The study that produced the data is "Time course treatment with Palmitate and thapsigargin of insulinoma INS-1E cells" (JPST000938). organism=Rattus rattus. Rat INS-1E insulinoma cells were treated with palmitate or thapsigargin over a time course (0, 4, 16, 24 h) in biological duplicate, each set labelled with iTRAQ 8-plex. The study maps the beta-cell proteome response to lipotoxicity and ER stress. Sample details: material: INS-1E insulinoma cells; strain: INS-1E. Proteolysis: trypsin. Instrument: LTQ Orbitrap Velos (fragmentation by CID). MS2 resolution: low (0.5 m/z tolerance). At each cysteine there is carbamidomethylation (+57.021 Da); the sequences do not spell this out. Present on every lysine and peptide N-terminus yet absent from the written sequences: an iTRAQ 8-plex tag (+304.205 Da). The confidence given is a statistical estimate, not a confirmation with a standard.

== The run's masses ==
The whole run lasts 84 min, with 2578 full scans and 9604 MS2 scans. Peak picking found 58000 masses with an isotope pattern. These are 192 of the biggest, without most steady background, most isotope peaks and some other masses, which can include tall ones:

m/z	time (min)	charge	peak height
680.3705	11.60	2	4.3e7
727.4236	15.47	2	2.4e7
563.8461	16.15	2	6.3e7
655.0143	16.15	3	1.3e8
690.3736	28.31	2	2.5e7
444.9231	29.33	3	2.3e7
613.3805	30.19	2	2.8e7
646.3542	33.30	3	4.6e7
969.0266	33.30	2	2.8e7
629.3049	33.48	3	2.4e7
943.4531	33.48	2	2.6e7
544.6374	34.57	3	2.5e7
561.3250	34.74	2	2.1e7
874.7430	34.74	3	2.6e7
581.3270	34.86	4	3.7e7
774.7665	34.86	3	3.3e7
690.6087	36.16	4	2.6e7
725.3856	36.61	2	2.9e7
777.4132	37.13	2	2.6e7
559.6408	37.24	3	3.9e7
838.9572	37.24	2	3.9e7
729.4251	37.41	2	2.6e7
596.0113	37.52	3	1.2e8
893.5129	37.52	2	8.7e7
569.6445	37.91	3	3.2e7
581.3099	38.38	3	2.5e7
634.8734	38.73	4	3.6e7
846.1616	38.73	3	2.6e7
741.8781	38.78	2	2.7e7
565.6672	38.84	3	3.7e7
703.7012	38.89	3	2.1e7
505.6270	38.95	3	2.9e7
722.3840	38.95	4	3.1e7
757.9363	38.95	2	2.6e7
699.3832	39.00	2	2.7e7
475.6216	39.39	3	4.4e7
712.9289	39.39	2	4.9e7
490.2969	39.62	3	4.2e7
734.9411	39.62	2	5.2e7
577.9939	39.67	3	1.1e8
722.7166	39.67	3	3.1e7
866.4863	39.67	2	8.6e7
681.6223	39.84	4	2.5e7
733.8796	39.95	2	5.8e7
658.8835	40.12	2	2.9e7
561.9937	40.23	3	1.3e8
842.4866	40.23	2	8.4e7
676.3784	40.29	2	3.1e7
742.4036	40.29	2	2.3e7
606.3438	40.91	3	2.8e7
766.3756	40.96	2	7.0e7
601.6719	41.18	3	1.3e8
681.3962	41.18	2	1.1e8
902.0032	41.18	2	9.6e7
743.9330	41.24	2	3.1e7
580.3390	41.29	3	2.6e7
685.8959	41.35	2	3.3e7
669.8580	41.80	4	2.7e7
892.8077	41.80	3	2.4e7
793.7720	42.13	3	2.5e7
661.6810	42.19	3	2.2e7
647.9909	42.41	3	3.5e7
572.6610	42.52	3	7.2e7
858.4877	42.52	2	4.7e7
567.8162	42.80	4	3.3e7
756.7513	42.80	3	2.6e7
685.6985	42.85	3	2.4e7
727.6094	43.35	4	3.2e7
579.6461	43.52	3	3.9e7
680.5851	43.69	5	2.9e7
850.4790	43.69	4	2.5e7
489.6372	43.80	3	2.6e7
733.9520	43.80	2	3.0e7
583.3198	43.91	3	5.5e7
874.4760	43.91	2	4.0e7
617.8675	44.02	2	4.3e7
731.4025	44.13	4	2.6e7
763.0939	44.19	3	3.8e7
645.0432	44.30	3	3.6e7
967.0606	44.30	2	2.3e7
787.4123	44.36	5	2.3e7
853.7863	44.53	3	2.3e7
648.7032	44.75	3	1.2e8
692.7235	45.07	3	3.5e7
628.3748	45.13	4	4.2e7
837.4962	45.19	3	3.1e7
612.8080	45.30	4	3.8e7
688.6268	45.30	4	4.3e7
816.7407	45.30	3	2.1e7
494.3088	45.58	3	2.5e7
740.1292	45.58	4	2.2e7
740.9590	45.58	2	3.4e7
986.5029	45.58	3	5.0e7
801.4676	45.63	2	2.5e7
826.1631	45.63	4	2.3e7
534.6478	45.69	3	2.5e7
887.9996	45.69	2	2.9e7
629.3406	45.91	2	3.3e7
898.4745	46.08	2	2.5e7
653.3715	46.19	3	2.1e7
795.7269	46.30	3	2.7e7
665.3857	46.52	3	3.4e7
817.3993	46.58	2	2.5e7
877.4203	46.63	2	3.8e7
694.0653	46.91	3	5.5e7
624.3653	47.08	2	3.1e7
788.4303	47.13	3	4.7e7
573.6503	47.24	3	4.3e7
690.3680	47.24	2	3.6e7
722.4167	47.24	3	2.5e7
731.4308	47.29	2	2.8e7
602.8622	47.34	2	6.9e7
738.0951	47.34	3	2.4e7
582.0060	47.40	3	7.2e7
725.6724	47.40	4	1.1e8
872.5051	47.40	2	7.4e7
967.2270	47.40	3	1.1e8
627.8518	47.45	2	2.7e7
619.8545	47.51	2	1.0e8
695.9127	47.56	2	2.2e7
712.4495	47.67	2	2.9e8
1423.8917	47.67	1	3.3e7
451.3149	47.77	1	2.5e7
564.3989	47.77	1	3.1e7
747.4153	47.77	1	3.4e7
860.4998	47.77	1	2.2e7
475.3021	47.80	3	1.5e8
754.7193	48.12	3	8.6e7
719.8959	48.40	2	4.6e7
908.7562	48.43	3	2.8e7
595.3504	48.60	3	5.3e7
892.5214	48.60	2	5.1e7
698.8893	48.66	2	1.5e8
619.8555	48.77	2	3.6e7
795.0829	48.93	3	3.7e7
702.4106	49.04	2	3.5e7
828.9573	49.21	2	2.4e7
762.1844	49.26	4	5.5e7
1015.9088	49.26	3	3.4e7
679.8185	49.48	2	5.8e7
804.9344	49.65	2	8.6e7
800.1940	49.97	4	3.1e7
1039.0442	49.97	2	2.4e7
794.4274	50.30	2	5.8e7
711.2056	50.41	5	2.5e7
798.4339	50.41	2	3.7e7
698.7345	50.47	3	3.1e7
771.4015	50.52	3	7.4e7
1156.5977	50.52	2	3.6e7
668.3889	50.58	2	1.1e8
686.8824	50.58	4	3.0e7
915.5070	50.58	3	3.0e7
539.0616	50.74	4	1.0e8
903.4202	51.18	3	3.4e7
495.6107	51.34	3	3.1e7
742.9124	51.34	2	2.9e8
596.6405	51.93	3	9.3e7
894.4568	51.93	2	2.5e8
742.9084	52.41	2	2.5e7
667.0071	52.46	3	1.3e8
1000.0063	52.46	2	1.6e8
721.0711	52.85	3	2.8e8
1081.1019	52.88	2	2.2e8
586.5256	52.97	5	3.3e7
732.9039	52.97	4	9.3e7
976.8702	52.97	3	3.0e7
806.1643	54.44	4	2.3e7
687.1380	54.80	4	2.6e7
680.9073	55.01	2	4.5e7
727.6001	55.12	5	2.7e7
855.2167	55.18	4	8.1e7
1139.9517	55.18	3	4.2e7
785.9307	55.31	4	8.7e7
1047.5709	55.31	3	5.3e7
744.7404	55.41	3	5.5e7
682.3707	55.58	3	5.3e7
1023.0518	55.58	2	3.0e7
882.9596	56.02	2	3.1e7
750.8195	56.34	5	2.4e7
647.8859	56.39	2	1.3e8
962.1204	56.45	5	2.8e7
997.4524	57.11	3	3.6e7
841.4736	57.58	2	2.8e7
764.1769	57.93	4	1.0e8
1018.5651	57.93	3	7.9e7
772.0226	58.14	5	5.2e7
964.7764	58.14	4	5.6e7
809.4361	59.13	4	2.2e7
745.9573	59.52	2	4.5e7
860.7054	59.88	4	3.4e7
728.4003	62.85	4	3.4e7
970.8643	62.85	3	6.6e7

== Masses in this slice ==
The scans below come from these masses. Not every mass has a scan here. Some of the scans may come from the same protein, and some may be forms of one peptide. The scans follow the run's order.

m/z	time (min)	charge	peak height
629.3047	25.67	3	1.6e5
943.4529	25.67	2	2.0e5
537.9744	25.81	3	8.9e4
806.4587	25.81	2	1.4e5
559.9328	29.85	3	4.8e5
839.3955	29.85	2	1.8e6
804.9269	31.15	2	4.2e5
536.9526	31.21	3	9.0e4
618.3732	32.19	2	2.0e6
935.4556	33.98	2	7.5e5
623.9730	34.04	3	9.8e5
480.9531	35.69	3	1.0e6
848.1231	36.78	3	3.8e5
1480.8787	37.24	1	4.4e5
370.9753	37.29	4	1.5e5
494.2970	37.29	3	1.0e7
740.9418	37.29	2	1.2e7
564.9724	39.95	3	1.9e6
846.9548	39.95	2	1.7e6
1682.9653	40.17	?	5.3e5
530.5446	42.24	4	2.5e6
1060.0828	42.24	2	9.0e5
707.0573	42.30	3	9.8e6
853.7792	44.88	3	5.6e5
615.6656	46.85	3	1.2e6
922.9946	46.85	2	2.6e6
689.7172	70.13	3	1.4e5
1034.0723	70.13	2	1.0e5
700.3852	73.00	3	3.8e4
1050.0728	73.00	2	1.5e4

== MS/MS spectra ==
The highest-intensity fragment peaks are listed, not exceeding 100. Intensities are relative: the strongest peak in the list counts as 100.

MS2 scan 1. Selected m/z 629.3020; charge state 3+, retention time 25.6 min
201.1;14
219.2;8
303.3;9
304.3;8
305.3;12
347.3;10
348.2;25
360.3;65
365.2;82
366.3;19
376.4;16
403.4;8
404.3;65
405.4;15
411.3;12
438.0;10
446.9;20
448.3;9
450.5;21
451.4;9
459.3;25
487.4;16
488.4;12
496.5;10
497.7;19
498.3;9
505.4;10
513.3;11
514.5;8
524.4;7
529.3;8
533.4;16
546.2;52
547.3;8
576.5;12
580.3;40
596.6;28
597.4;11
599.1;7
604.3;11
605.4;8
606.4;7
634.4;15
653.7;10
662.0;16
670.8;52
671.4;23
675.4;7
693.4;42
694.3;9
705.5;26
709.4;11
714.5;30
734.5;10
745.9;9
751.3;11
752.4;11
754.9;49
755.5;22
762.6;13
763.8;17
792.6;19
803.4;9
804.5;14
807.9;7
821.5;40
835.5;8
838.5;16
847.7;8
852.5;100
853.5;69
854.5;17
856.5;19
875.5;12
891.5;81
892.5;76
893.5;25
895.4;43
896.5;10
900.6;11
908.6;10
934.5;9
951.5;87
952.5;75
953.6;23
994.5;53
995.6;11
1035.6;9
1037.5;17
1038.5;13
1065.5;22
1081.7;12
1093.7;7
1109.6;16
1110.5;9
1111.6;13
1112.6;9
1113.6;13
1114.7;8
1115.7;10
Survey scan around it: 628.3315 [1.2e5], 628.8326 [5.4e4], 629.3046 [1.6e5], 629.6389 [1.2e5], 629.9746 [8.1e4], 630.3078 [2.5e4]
Interpretation: GW[+31.9898]EEGVAQM[+15.9949]SVGQR 90%
From: Peptidyl-prolyl cis-trans isomerase FKBP1A (Fkbp1a, Q62658, Rattus norvegicus)
Fragment ions: 303.3: y2, 360.3: y3, 411.3: y7^2, 446.9: y8^2, 459.3: y4, 496.5: y9^2, 524.4: b7-18^2, 533.4: b7^2, 546.2: y5, 547.3: y5 M+1, 580.3: b2, 670.8: b9^2, 675.4: y6-18, 693.4: y6, 694.3: y6 M+1, 709.4: b3, 714.5: b10^2, 754.9: b11-18^2, 792.6: b12^2, 821.5: y7, 838.5: b4, 856.5: b13^2, 895.4: b5, 896.5: b5 M+1, 994.5: b6, 995.6: b6 M+1, 1065.5: b7

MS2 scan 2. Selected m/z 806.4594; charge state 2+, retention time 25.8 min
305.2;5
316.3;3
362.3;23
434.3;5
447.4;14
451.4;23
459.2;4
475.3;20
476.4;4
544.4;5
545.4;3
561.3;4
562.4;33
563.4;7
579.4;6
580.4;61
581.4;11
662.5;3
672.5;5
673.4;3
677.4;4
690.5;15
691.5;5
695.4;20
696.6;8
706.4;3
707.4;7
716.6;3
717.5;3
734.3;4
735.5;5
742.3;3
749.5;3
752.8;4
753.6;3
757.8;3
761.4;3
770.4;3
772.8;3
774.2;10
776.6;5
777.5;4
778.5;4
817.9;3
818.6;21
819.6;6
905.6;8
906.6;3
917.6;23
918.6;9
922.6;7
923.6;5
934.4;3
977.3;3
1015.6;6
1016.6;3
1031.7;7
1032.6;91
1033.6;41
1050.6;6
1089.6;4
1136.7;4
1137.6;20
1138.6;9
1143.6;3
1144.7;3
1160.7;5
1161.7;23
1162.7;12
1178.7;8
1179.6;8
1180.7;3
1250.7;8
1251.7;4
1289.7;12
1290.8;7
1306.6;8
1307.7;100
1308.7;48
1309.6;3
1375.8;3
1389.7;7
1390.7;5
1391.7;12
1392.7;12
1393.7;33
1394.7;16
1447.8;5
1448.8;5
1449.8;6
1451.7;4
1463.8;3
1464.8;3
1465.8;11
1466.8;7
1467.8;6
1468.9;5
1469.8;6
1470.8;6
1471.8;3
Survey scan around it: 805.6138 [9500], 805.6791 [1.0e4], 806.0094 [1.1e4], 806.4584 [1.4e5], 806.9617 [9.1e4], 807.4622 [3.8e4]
Interpretation: GLSQQVDEK 99%
From: Dystonin (Dst, A0A8I5ZQD4, Rattus norvegicus)
Fragment ions: 362.3: b1, 447.4: a2, 451.4: y1, 475.3: b2, 476.4: b2 M+1, 544.4: b3-18, 562.4: b3, 580.4: y2, 581.4: y2 M+1, 662.5: a4, 672.5: b4-18, 677.4: y3-18, 690.5: b4, 691.5: b4 M+1, 695.4: y3, 696.6: y3 M+1, 776.6: y4-18, 818.6: b5, 819.6: b5 M+1, 905.6: y5-17, 906.6: y5-17 M+1, 917.6: b6, 918.6: b6 M+1, 922.6: y5, 923.6: y5 M+1, 1015.6: b7-17, 1016.6: b7-17 M+1, 1032.6: b7, 1033.6: b7 M+1, 1050.6: y6, 1137.6: y7, 1138.6: y7 M+1, 1143.6: b8-18, 1161.7: b8, 1162.7: b8 M+1, 1250.7: y8, 1251.7: y8 M+1

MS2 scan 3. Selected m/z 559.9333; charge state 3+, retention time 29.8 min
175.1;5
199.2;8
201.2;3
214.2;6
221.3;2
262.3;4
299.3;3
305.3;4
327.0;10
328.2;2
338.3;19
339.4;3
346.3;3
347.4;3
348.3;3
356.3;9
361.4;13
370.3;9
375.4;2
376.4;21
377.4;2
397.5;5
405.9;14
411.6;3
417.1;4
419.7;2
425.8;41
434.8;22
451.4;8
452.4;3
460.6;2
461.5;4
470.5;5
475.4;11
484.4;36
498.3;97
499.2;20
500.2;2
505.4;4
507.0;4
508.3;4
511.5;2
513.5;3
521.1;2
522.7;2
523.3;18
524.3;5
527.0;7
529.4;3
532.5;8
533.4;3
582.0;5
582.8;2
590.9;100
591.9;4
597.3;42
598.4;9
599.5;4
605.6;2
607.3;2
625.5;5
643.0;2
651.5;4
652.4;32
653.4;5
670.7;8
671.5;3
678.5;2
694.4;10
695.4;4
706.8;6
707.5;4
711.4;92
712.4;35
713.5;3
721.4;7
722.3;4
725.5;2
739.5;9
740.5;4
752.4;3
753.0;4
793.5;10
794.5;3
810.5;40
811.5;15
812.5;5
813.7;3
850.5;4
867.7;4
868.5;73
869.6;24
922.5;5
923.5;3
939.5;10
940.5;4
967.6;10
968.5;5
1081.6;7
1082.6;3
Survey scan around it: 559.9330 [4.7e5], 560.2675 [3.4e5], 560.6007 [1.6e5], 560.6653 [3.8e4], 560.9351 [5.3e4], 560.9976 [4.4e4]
Interpretation: AM[+15.9949]ESEVNVCYR 99%
From: THO complex subunit 5 homolog (Thoc5, Q68FX7, Rattus norvegicus)
Fragment ions: 175.1: y1, 338.3: y2, 348.3: a1, 356.3: y5^2, 370.3: b4^2, 376.4: b1, 377.4: b1 M+1, 405.9: y6^2, 425.8: b5-18^2, 434.8: b5^2, 475.4: b6-18^2, 484.4: b6^2, 498.3: y3, 499.2: y3 M+1, 523.3: b2, 524.3: b2 M+1, 532.5: b7-18^2, 590.9: b8^2, 597.3: y4, 598.4: y4 M+1, 652.4: b3, 653.4: b3 M+1, 694.4: y5-17, 695.4: y5-17 M+1, 711.4: y5, 712.4: y5 M+1, 739.5: b4, 740.5: b4 M+1, 793.5: y6-17, 794.5: y6-17 M+1, 810.5: y6, 811.5: y6 M+1, 850.5: b5-18, 868.5: b5, 869.6: b5 M+1, 939.5: y7, 940.5: y7 M+1, 967.6: b6, 968.5: b6 M+1, 1081.6: b7, 1082.6: b7 M+1

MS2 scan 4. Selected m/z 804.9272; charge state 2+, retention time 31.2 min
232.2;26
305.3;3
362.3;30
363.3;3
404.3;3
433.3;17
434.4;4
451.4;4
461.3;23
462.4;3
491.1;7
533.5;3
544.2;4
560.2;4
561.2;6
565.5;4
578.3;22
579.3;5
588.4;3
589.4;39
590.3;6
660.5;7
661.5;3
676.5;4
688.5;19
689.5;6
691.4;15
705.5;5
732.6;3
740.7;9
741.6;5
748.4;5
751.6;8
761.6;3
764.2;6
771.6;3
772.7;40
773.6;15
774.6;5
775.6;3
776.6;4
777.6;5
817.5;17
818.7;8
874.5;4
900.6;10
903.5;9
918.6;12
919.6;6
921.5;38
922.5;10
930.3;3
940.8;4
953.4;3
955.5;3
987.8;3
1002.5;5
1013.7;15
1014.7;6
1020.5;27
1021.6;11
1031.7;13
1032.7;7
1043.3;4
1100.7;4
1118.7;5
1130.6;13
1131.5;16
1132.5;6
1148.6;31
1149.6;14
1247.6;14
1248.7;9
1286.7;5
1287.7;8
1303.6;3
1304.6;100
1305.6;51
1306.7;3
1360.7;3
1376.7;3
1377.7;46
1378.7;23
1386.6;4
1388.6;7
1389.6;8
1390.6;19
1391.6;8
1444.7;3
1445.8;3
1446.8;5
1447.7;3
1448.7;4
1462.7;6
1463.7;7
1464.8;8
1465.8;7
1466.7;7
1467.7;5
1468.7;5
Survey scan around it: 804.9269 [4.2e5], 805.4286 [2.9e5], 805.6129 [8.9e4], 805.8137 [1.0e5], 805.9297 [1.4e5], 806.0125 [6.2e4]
Interpretation: GVQVETISSGDGR 99%
From: Peptidyl-prolyl cis-trans isomerase FKBP1A (Fkbp1a, Q62658, Rattus norvegicus)
Fragment ions: 232.2: y2, 362.3: b1, 363.3: b1 M+1, 404.3: y4, 433.3: a2, 461.3: b2, 462.4: b2 M+1, 491.1: y5, 560.2: y6-18, 578.3: y6, 579.3: y6 M+1, 589.4: b3, 590.3: b3 M+1, 660.5: a4, 688.5: b4, 689.5: b4 M+1, 691.4: y7, 817.5: b5, 818.7: b5 M+1, 900.6: b6-18, 903.5: y9-18, 918.6: b6, 919.6: b6 M+1, 921.5: y9, 922.5: y9 M+1, 1002.5: y10-18, 1013.7: b7-18, 1020.5: y10, 1021.6: y10 M+1, 1031.7: b7, 1032.7: b7 M+1, 1100.7: b8-18, 1118.7: b8, 1130.6: y11-18, 1131.5: y11-17, 1132.5: y11-17 M+1, 1148.6: y11, 1149.6: y11 M+1, 1247.6: y12, 1248.7: y12 M+1, 1360.7: b11-17, 1377.7: b11, 1378.7: b11 M+1

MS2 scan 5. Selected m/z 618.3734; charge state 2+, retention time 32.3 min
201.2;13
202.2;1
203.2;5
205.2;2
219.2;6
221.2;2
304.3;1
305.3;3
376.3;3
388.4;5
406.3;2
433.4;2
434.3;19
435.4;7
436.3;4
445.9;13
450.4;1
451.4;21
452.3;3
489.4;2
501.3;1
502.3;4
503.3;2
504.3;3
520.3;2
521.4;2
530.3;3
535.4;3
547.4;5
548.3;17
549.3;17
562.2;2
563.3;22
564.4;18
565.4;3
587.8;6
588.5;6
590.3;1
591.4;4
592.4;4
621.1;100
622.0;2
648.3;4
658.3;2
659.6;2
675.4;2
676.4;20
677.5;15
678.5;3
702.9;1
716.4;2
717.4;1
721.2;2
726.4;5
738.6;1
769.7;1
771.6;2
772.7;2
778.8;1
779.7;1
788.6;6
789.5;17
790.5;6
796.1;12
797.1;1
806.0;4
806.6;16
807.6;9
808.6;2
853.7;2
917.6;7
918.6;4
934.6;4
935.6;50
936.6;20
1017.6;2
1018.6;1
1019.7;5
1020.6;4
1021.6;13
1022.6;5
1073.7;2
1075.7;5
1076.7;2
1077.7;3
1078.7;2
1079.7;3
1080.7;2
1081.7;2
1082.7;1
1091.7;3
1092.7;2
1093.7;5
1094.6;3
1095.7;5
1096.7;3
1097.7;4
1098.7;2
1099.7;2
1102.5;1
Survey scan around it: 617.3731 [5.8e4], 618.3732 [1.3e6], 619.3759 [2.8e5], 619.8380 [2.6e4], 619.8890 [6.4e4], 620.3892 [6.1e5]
Interpretation: no reliable match

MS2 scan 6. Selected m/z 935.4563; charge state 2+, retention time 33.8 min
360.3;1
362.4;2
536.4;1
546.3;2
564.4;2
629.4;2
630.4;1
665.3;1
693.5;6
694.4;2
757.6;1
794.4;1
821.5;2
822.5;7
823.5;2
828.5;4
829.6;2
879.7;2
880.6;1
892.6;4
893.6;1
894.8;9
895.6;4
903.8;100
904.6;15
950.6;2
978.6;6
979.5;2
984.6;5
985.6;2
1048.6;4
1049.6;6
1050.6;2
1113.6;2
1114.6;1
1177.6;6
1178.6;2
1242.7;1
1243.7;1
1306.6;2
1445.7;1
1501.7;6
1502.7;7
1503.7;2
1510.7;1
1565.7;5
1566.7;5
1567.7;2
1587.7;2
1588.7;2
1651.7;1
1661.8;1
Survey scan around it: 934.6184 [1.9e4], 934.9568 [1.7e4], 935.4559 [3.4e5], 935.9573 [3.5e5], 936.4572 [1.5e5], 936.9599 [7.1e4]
Against scan 1, the neutral mass is about 15.99 Da lighter. Shared peaks include that scan's y3. Moved by the same mass: scan 1's b2 to 564.4, b4 to 822.5, b5 to 879.7, b6 to 978.6, b7 to 1049.6.
Interpretation: GW[+15.9949]EEGVAQM[+15.9949]SVGQR 90%
From: Peptidyl-prolyl cis-trans isomerase FKBP1A (Fkbp1a, Q62658, Rattus norvegicus)
Fragment ions: 360.3: y3, 362.4: b1, 536.4: a2, 564.4: b2, 822.5: b4, 823.5: b4 M+1, 879.7: b5, 880.6: b5 M+1, 892.6: y8, 893.6: y8 M+1, 978.6: b6, 979.5: b6 M+1, 1048.6: y10, 1049.6: b7, 1050.6: b7 M+1

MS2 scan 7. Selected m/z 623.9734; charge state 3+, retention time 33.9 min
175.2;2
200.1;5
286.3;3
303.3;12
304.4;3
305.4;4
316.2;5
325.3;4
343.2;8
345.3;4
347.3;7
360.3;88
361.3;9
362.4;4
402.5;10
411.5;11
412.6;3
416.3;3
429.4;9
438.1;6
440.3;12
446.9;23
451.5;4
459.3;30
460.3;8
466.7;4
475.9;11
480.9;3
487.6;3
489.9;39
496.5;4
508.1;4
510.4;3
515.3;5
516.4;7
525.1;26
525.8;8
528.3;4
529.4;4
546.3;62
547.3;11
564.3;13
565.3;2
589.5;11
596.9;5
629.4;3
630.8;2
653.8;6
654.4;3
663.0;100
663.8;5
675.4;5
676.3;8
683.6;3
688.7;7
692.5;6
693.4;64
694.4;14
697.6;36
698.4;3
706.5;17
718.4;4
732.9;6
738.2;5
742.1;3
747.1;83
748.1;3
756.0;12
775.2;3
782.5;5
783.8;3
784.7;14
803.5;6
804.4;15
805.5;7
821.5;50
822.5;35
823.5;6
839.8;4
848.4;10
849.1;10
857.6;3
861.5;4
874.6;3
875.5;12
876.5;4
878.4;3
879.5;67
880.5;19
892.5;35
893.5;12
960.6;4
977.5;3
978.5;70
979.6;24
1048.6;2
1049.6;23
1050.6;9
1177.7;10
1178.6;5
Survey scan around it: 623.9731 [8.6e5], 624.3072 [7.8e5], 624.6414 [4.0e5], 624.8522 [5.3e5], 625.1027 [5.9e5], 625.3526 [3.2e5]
Same neutral mass as scan 6, at another charge and at about the same time. Shared peaks include scan 6's b2, b5, b6, b7, y3, y8 and y10.
Interpretation: GW[+15.9949]EEGVAQM[+15.9949]SVGQR 75%
From: Peptidyl-prolyl cis-trans isomerase FKBP1A (Fkbp1a, Q62658, Rattus norvegicus), if the peptide is right
Fragment ions: 175.2: y1, 303.3: y2, 343.2: y3-17, 360.3: y3, 361.3: y3 M+1, 402.5: y7-18^2, 411.5: y7^2, 440.3: b5^2, 446.9: y8^2, 459.3: y4, 460.3: y4 M+1, 489.9: b6^2, 525.1: y10^2, 528.3: y5-18, 546.3: y5, 547.3: y5 M+1, 564.3: b2, 565.3: b2 M+1, 589.5: y11^2 or b8^2, 663.0: b9^2, 693.4: y6 or b3, 697.6: b10-18^2, 706.5: b10^2, 747.1: b11-18^2, 756.0: b11^2, 784.7: b12^2, 804.4: b4-18 or y7-17, 821.5: y7, 848.4: b13^2, 861.5: b5-18, 875.5: y8-17, 876.5: y8-17 M+1, 879.5: b5, 880.5: b5 M+1, 892.5: y8, 893.5: y8 M+1, 960.6: b6-18, 978.5: b6, 979.6: b6 M+1, 1048.6: y10, 1049.6: b7, 1050.6: b7 M+1, 1177.7: b8 or y11

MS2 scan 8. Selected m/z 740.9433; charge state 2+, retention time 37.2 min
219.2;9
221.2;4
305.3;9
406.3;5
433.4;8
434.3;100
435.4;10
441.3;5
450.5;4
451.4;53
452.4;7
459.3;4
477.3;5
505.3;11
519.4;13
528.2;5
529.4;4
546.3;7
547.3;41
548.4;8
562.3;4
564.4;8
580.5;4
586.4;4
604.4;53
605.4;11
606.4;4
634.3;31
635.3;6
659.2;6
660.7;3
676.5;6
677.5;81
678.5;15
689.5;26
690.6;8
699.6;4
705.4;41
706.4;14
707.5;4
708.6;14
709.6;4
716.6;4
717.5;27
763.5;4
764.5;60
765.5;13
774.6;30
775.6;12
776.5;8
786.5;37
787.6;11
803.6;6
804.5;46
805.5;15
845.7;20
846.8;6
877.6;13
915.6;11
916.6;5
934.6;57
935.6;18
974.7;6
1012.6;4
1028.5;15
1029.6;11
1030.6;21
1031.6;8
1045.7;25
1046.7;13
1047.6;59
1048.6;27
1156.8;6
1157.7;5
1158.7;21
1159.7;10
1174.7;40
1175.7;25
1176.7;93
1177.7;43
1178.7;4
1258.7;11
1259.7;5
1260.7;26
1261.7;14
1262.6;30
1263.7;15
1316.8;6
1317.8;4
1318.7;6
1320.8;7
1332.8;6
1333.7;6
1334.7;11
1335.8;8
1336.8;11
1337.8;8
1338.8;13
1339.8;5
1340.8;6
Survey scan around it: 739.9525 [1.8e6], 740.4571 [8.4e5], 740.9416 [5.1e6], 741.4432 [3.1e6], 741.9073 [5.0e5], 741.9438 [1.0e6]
Interpretation: ELGLSPEK 99%
From: Acetyl-CoA acetyltransferase, cytosolic (Acat2, Q5XI22, Rattus norvegicus)
Fragment ions: 406.3: a1, 433.4: y1-18, 434.3: b1, 435.4: b1 M+1, 451.4: y1, 452.4: y1 M+1, 519.4: a2, 547.3: b2, 548.4: b2 M+1, 562.3: y2-18, 580.5: y2, 586.4: b3-18, 604.4: b3, 605.4: b3 M+1, 677.5: y3, 678.5: y3 M+1, 689.5: a4, 699.6: b4-18, 717.5: b4, 764.5: y4, 765.5: y4 M+1, 786.5: b5-18, 787.6: b5-18 M+1, 804.5: b5, 805.5: b5 M+1, 877.6: y5, 934.6: y6, 935.6: y6 M+1, 1012.6: b7-18, 1030.6: b7, 1031.6: b7 M+1, 1047.6: y7, 1048.6: y7 M+1

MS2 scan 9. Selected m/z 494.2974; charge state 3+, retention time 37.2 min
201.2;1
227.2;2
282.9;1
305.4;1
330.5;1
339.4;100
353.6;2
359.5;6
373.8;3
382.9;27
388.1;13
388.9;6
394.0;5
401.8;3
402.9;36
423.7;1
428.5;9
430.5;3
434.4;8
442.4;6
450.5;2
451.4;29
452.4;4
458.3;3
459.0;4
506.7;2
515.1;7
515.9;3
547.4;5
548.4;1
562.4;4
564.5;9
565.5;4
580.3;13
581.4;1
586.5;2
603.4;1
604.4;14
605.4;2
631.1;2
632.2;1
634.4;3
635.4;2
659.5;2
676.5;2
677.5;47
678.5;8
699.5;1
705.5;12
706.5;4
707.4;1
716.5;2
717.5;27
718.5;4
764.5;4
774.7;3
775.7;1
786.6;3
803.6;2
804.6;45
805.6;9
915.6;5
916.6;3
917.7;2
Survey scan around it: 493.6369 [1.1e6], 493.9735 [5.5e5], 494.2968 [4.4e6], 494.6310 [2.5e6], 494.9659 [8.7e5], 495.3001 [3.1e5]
The same neutral mass as scan 8, in a different charge state and at about the same time. Shared peaks include scan 8's b2, b3, b4, b5, y1, y2, y3 and y4.
Interpretation: ELGLSPEK 99%
From: Acetyl-CoA acetyltransferase, cytosolic (Acat2, Q5XI22, Rattus norvegicus)
Fragment ions: 339.4: y3^2, 359.5: b4^2, 382.9: y4^2, 402.9: b5^2, 442.4: b6-18^2, 451.4: y1, 452.4: y1 M+1, 547.4: b2, 548.4: b2 M+1, 562.4: y2-18, 580.3: y2, 581.4: y2 M+1, 604.4: b3, 605.4: b3 M+1, 677.5: y3, 678.5: y3 M+1, 717.5: b4, 718.5: b4 M+1, 764.5: y4, 786.6: b5-18, 804.6: b5, 805.6: b5 M+1

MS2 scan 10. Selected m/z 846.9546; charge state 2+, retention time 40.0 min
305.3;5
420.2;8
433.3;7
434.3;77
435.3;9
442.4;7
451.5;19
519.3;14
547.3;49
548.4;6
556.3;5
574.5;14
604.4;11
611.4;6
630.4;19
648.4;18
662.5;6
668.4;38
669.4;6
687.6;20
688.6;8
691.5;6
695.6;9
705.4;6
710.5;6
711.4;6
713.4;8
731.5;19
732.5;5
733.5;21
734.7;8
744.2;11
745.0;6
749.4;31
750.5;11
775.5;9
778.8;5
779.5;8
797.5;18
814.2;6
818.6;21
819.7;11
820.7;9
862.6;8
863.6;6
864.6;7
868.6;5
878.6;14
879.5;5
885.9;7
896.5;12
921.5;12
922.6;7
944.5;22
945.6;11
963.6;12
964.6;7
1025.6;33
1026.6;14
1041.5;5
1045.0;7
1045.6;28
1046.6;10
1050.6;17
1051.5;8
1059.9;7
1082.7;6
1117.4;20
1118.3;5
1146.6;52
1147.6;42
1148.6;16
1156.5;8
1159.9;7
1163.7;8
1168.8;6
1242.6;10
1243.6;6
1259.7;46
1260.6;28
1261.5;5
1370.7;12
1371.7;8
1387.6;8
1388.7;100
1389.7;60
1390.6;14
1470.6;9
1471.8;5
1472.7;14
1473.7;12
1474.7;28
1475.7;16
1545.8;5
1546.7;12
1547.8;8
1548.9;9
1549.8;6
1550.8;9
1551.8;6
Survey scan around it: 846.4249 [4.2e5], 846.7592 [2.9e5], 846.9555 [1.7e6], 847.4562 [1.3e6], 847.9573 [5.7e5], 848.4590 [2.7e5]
Interpretation: EITTFEGCK 99%
From: RNA binding motif protein 28 (Rbm28, D4A5K7, Rattus norvegicus)
Fragment ions: 433.3: y1-18, 434.3: b1, 435.3: b1 M+1, 451.5: y1, 519.3: a2, 547.3: b2, 548.4: b2 M+1, 611.4: y2, 630.4: b3-18, 648.4: b3, 668.4: y3, 669.4: y3 M+1, 731.5: b4-18, 732.5: b4-18 M+1, 749.4: b4, 750.5: b4 M+1, 779.5: y4-18, 797.5: y4, 868.6: a5, 878.6: b5-18, 896.5: b5, 944.5: y5, 945.6: y5 M+1, 1025.6: b6, 1026.6: b6 M+1, 1045.6: y6, 1046.6: y6 M+1, 1082.7: b7, 1146.6: y7, 1147.6: y7 M+1, 1242.6: b8, 1243.6: b8 M+1, 1259.7: y8, 1260.6: y8 M+1

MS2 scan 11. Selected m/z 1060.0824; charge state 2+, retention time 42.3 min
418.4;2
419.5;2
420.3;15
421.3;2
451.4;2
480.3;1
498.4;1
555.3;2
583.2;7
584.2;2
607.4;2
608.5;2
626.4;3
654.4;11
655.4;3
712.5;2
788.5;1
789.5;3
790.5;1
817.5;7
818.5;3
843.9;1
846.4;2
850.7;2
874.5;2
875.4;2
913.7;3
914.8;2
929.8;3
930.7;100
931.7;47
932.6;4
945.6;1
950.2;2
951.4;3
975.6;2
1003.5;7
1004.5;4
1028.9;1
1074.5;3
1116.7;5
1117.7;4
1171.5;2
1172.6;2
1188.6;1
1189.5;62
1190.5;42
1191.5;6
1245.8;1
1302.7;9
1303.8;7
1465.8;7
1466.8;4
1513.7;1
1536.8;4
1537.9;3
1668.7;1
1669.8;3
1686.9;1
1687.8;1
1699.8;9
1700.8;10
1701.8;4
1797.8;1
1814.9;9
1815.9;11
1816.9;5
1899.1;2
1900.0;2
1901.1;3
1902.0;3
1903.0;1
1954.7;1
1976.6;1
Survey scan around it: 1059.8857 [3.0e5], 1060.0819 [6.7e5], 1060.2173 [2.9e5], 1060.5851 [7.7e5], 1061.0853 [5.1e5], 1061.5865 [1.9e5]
Interpretation: DYAYGEADPLIRK 99%
From: Tubulin tyrosine ligase like 12 (Ttll12, D4A1Q9, Rattus norvegicus)
Fragment ions: 420.3: b1, 421.3: b1 M+1, 451.4: y1, 555.3: a2, 583.2: b2, 584.2: b2 M+1, 607.4: y2, 626.4: a3, 654.4: b3, 655.4: b3 M+1, 789.5: a4, 817.5: b4, 818.5: b4 M+1, 850.7: y12^2, 874.5: b5, 875.4: b5 M+1, 913.7: y5-17, 914.8: y5-17 M+1, 930.7: y5, 931.7: y5 M+1, 975.6: a6, 1003.5: b6, 1004.5: b6 M+1, 1074.5: b7, 1116.7: y7, 1117.7: y7 M+1, 1171.5: b8-18, 1172.6: b8-18 M+1, 1189.5: b8, 1190.5: b8 M+1, 1302.7: y9, 1303.8: y9 M+1, 1465.8: y10, 1466.8: y10 M+1, 1536.8: y11, 1537.9: y11 M+1, 1699.8: y12, 1700.8: y12 M+1

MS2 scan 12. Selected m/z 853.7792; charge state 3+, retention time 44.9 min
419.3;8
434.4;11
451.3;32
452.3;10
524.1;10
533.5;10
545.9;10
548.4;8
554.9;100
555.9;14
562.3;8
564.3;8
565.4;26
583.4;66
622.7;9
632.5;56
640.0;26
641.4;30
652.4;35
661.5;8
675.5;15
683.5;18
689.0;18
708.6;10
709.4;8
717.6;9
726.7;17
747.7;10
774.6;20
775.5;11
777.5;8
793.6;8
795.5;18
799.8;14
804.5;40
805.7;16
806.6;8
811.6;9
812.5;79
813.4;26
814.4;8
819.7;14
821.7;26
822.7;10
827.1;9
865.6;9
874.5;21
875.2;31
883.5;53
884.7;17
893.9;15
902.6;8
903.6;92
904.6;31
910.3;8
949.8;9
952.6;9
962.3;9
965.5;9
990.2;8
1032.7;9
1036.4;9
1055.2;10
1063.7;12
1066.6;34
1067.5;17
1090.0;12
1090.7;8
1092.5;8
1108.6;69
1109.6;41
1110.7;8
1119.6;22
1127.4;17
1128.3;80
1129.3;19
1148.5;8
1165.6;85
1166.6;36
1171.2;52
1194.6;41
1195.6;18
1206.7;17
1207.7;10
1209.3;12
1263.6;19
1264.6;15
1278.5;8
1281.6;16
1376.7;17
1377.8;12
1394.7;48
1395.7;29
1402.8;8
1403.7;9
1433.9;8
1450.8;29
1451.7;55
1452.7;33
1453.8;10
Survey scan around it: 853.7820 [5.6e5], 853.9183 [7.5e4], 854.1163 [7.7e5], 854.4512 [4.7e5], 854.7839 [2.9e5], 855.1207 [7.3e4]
Interpretation: EQLEVYQSLGPQACSNK 99%
From: Dystonin (Dst, A0A8I5ZQD4, Rattus norvegicus)
Fragment ions: 434.4: b1 or y1-17, 451.3: y1, 452.3: y1 M+1, 548.4: y2-17, 554.9: y7^2, 562.3: b2, 565.4: y2, 583.4: y8^2, 632.5: b8-18^2, 640.0: y9^2, 641.4: b8^2, 652.4: y3, 675.5: b3, 683.5: y10^2, 689.0: b9-18^2, 747.7: y11^2, 804.5: b4, 805.7: b4 M+1, 812.5: y4, 813.4: y4 M+1, 874.5: b13^2, 883.5: y5, 884.7: y5 M+1, 903.6: b5, 904.6: b5 M+1, 1063.7: y16^2, 1066.6: b6, 1067.5: b6 M+1, 1090.7: y7-18, 1108.6: y7, 1109.6: y7 M+1, 1165.6: y8, 1166.6: y8 M+1, 1194.6: b7, 1195.6: b7 M+1, 1263.6: b8-18, 1264.6: b8-18 M+1, 1281.6: b8, 1376.7: b9-18, 1377.8: b9-18 M+1, 1394.7: b9, 1395.7: b9 M+1, 1433.9: b10-18, 1451.7: b10, 1452.7: b10 M+1

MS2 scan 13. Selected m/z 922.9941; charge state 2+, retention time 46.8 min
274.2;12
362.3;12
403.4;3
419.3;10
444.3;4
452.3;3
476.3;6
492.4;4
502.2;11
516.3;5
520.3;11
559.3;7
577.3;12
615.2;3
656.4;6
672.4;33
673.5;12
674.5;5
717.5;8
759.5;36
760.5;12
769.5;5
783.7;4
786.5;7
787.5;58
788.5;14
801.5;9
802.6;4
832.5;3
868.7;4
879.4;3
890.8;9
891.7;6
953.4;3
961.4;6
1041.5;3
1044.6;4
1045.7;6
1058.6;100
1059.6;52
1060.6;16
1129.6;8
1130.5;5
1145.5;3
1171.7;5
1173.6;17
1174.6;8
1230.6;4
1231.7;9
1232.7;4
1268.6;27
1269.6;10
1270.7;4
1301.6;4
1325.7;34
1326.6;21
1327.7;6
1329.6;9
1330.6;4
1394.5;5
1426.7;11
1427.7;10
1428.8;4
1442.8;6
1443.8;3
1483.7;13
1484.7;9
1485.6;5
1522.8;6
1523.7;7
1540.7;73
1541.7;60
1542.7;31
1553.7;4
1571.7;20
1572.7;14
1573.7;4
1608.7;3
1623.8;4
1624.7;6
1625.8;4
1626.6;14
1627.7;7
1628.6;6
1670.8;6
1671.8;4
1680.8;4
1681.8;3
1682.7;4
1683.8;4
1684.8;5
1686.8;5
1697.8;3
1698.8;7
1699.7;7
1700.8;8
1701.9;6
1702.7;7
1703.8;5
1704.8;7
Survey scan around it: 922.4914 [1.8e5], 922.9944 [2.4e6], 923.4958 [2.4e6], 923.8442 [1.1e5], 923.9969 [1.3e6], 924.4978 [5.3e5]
Interpretation: GGTGPLPCEGVLEVR 99%
From: RalA-binding protein 1 (Ralbp1, Q62796, Rattus norvegicus)
Fragment ions: 274.2: y2, 362.3: b1, 419.3: b2, 492.4: a3, 502.2: b3-18, 516.3: y4, 520.3: b3, 559.3: b4-18, 577.3: b4, 615.2: y5, 656.4: b5-18, 672.4: y6, 673.5: y6 M+1, 759.5: a6, 769.5: b6-18, 787.5: b6, 788.5: b6 M+1, 801.5: y7, 802.6: y7 M+1, 961.4: y8, 1041.5: y9-17, 1044.6: b8, 1058.6: y9, 1059.6: y9 M+1, 1145.5: a9, 1171.7: y10, 1173.6: b9, 1174.6: b9 M+1, 1230.6: b10, 1268.6: y11, 1269.6: y11 M+1, 1325.7: y12, 1326.6: y12 M+1, 1329.6: b11, 1330.6: b11 M+1, 1426.7: y13, 1427.7: y13 M+1, 1442.8: b12, 1443.8: b12 M+1, 1483.7: y14, 1484.7: y14 M+1, 1553.7: b13-18, 1571.7: b13, 1572.7: b13 M+1, 1670.8: b14, 1671.8: b14 M+1

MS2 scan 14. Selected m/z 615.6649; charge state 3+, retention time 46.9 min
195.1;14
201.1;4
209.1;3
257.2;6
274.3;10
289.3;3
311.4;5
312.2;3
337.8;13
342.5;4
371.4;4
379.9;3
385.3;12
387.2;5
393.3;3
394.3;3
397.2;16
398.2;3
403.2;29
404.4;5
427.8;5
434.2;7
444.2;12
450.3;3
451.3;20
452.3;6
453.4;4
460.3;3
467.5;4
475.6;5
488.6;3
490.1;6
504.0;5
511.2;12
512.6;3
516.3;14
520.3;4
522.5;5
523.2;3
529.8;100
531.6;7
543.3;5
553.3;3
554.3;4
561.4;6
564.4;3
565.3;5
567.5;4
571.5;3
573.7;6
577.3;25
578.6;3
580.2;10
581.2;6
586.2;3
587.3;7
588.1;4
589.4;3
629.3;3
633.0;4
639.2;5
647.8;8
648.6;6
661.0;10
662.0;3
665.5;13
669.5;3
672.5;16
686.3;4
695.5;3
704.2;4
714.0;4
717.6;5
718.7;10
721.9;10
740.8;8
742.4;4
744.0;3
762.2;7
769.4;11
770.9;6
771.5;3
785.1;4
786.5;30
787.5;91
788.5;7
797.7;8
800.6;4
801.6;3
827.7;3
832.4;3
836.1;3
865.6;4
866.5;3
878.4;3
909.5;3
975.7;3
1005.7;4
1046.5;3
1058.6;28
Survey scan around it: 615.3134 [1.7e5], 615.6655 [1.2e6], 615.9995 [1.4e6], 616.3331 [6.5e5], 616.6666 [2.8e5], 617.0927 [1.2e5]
The same neutral mass as scan 13, in a different charge state and at about the same time. Shared peaks include scan 13's b3, b4, b6, y2, y4, y6 and y9.
Interpretation: GGTGPLPCEGVLEVR 99%
From: RalA-binding protein 1 (Ralbp1, Q62796, Rattus norvegicus)
Fragment ions: 274.3: y2, 337.8: b5^2, 385.3: y3-18, 403.2: y3, 404.4: y3 M+1, 516.3: y4, 520.3: b3, 529.8: y9^2, 577.3: b4, 665.5: b11^2, 672.5: y6, 721.9: b12^2, 769.4: b6-18, 786.5: b13^2, 787.5: b6, 788.5: b6 M+1, 1058.6: y9

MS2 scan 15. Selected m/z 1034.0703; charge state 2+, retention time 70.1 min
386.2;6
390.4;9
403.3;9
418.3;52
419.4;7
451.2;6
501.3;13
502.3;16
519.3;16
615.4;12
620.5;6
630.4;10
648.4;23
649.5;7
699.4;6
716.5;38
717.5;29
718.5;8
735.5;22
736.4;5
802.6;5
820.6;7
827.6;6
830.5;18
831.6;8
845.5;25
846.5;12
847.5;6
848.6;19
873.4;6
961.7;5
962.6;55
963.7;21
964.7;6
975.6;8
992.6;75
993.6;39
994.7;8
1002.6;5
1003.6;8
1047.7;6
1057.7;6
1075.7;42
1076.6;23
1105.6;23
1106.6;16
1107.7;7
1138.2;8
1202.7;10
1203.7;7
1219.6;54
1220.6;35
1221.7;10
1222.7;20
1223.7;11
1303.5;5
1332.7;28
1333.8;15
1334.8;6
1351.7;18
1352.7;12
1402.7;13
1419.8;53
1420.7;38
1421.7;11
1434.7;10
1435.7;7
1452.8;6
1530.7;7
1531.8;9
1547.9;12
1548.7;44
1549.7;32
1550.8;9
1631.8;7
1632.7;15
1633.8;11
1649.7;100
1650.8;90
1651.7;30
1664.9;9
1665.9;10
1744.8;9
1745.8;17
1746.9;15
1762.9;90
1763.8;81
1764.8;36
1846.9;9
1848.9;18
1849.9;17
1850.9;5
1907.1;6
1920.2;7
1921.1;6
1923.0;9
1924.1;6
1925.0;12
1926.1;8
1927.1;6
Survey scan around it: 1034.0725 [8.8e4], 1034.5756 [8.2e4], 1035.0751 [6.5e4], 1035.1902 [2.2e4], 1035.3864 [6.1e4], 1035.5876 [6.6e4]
Interpretation: LTESLNIFETIVNNR 99%
From: Guanine nucleotide-binding protein subunit alpha-13 (Gna13, Q6Q7Y5, Rattus norvegicus)
Fragment ions: 386.2: y3-17, 390.4: a1, 403.3: y3, 418.3: b1, 419.4: b1 M+1, 501.3: b2-18, 502.3: y4, 519.3: b2, 615.4: y5, 620.5: a3, 630.4: b3-18, 648.4: b3, 649.5: b3 M+1, 699.4: y6-17, 716.5: y6, 735.5: b4, 736.4: b4 M+1, 820.6: a5, 827.6: y7-18, 830.5: b5-18, 831.6: b5-18 M+1, 845.5: y7, 846.5: y7 M+1, 848.6: b5, 962.6: b6, 963.7: b6 M+1, 975.6: y8-17, 992.6: y8, 993.6: y8 M+1, 1047.7: a7, 1057.7: b7-18, 1075.7: b7, 1076.6: b7 M+1, 1105.6: y9, 1106.6: y9 M+1, 1202.7: y10-17, 1203.7: y10-17 M+1, 1219.6: y10, 1220.6: y10 M+1, 1222.7: b8, 1223.7: b8 M+1, 1332.7: y11, 1333.8: y11 M+1, 1351.7: b9, 1352.7: b9 M+1, 1402.7: y12-17, 1419.8: y12, 1420.7: y12 M+1, 1434.7: b10-18, 1452.8: b10, 1530.7: y13-18, 1531.8: y13-17, 1547.9: b11-18, 1548.7: y13, 1549.7: y13 M+1, 1631.8: y14-18, 1649.7: y14, 1650.8: y14 M+1, 1664.9: b12, 1665.9: b12 M+1

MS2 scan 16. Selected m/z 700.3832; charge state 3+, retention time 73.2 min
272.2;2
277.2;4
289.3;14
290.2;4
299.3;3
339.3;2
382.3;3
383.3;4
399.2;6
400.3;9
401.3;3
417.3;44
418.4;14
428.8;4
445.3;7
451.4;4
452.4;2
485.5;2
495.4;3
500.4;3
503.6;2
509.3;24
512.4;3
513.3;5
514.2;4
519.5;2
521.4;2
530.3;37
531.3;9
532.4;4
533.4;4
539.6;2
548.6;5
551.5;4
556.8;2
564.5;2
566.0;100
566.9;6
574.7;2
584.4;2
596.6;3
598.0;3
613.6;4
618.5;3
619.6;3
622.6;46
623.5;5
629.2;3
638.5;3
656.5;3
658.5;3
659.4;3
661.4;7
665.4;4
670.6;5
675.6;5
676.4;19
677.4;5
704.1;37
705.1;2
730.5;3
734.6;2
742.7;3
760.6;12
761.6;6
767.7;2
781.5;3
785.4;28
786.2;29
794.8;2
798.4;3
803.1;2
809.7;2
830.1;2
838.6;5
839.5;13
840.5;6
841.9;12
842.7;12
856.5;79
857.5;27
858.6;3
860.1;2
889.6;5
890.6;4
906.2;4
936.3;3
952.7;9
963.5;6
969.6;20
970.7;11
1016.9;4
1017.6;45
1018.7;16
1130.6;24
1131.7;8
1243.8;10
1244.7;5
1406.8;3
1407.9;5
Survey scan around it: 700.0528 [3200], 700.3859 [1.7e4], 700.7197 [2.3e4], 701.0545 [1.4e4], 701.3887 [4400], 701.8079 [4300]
Interpretation: LNEVEQLLYYLQNR 99%
From: Kinesin-associated protein 3 (Kifap3, A0A0G2K0P1, Rattus norvegicus)
Fragment ions: 272.2: y2-17, 289.3: y2, 400.3: y3-17, 401.3: y3-17 M+1, 417.3: y3, 485.5: y7^2, 509.3: b6^2, 512.4: y4-18, 530.3: y4, 531.3: y4 M+1, 566.0: b7^2, 622.6: b8^2, 661.4: b3, 670.6: y10^2, 676.4: y5-17, 677.4: y5-17 M+1, 704.1: b9^2, 760.6: b4, 761.6: b4 M+1, 785.4: b10^2, 839.5: y6-17, 840.5: y6-17 M+1, 841.9: y13^2 or b11^2, 856.5: y6, 857.5: y6 M+1, 889.6: b5, 969.6: y7, 970.7: y7 M+1, 1017.6: b6, 1018.7: b6 M+1, 1130.6: b7, 1131.7: b7 M+1, 1243.8: b8, 1244.7: b8 M+1, 1406.8: b9

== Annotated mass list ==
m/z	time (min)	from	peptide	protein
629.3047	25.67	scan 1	GW[+31.9898]EEGVAQM[+15.9949]SVGQR	Fkbp1a
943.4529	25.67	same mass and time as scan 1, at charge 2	GW[+31.9898]EEGVAQM[+15.9949]SVGQR	Fkbp1a
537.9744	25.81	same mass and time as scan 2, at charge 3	GLSQQVDEK	Dst
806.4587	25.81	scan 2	GLSQQVDEK	Dst
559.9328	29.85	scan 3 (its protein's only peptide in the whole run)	AM[+15.9949]ESEVNVCYR	Thoc5 (rests on one peptide)
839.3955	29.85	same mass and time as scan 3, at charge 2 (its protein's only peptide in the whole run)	AM[+15.9949]ESEVNVCYR	Thoc5 (rests on one peptide)
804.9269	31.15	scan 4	GVQVETISSGDGR	Fkbp1a
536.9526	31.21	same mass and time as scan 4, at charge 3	GVQVETISSGDGR	Fkbp1a
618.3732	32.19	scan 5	unknown	-
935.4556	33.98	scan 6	GW[+15.9949]EEGVAQM[+15.9949]SVGQR	Fkbp1a
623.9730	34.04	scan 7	GW[+15.9949]EEGVAQM[+15.9949]SVGQR (uncertain)	Fkbp1a, if the peptide is right
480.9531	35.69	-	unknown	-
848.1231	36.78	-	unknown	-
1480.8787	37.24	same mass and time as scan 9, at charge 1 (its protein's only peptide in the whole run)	ELGLSPEK	Acat2 (rests on one peptide)
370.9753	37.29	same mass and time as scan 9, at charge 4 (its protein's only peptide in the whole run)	ELGLSPEK	Acat2 (rests on one peptide)
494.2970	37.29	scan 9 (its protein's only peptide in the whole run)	ELGLSPEK	Acat2 (rests on one peptide)
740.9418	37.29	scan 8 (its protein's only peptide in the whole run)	ELGLSPEK	Acat2 (rests on one peptide)
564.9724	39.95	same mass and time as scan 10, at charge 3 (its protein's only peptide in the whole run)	EITTFEGCK	Rbm28 (rests on one peptide)
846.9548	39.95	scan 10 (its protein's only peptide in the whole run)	EITTFEGCK	Rbm28 (rests on one peptide)
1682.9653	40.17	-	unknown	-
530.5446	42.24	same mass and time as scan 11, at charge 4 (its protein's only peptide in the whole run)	DYAYGEADPLIRK	Ttll12 (rests on one peptide)
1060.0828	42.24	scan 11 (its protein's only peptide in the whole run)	DYAYGEADPLIRK	Ttll12 (rests on one peptide)
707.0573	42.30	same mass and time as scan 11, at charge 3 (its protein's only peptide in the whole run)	DYAYGEADPLIRK	Ttll12 (rests on one peptide)
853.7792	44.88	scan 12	EQLEVYQSLGPQACSNK	Dst
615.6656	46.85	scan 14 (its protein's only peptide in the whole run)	GGTGPLPCEGVLEVR	Ralbp1 (rests on one peptide)
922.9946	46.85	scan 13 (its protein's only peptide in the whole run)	GGTGPLPCEGVLEVR	Ralbp1 (rests on one peptide)
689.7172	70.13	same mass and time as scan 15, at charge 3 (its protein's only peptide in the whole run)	LTESLNIFETIVNNR	Gna13 (rests on one peptide)
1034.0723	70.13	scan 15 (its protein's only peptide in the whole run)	LTESLNIFETIVNNR	Gna13 (rests on one peptide)
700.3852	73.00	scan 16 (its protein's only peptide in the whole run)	LNEVEQLLYYLQNR	Kifap3 (rests on one peptide)
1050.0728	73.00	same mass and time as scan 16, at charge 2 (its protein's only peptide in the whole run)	LNEVEQLLYYLQNR	Kifap3 (rests on one peptide)

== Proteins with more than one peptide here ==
- Scans 1, 4 and 6: 2 peptides of Peptidyl-prolyl cis-trans isomerase FKBP1A (Fkbp1a, Q62658, Rattus norvegicus). These scans cover residues 2-14 and 59-72 of its 108 residues. Scan 7 may belong here too.
- Scans 2 and 12: 2 peptides of Dystonin (Dst, A0A8I5ZQD4, Rattus norvegicus). These scans cover residues 5176-5192 and 5247-5255 of its 7701 residues.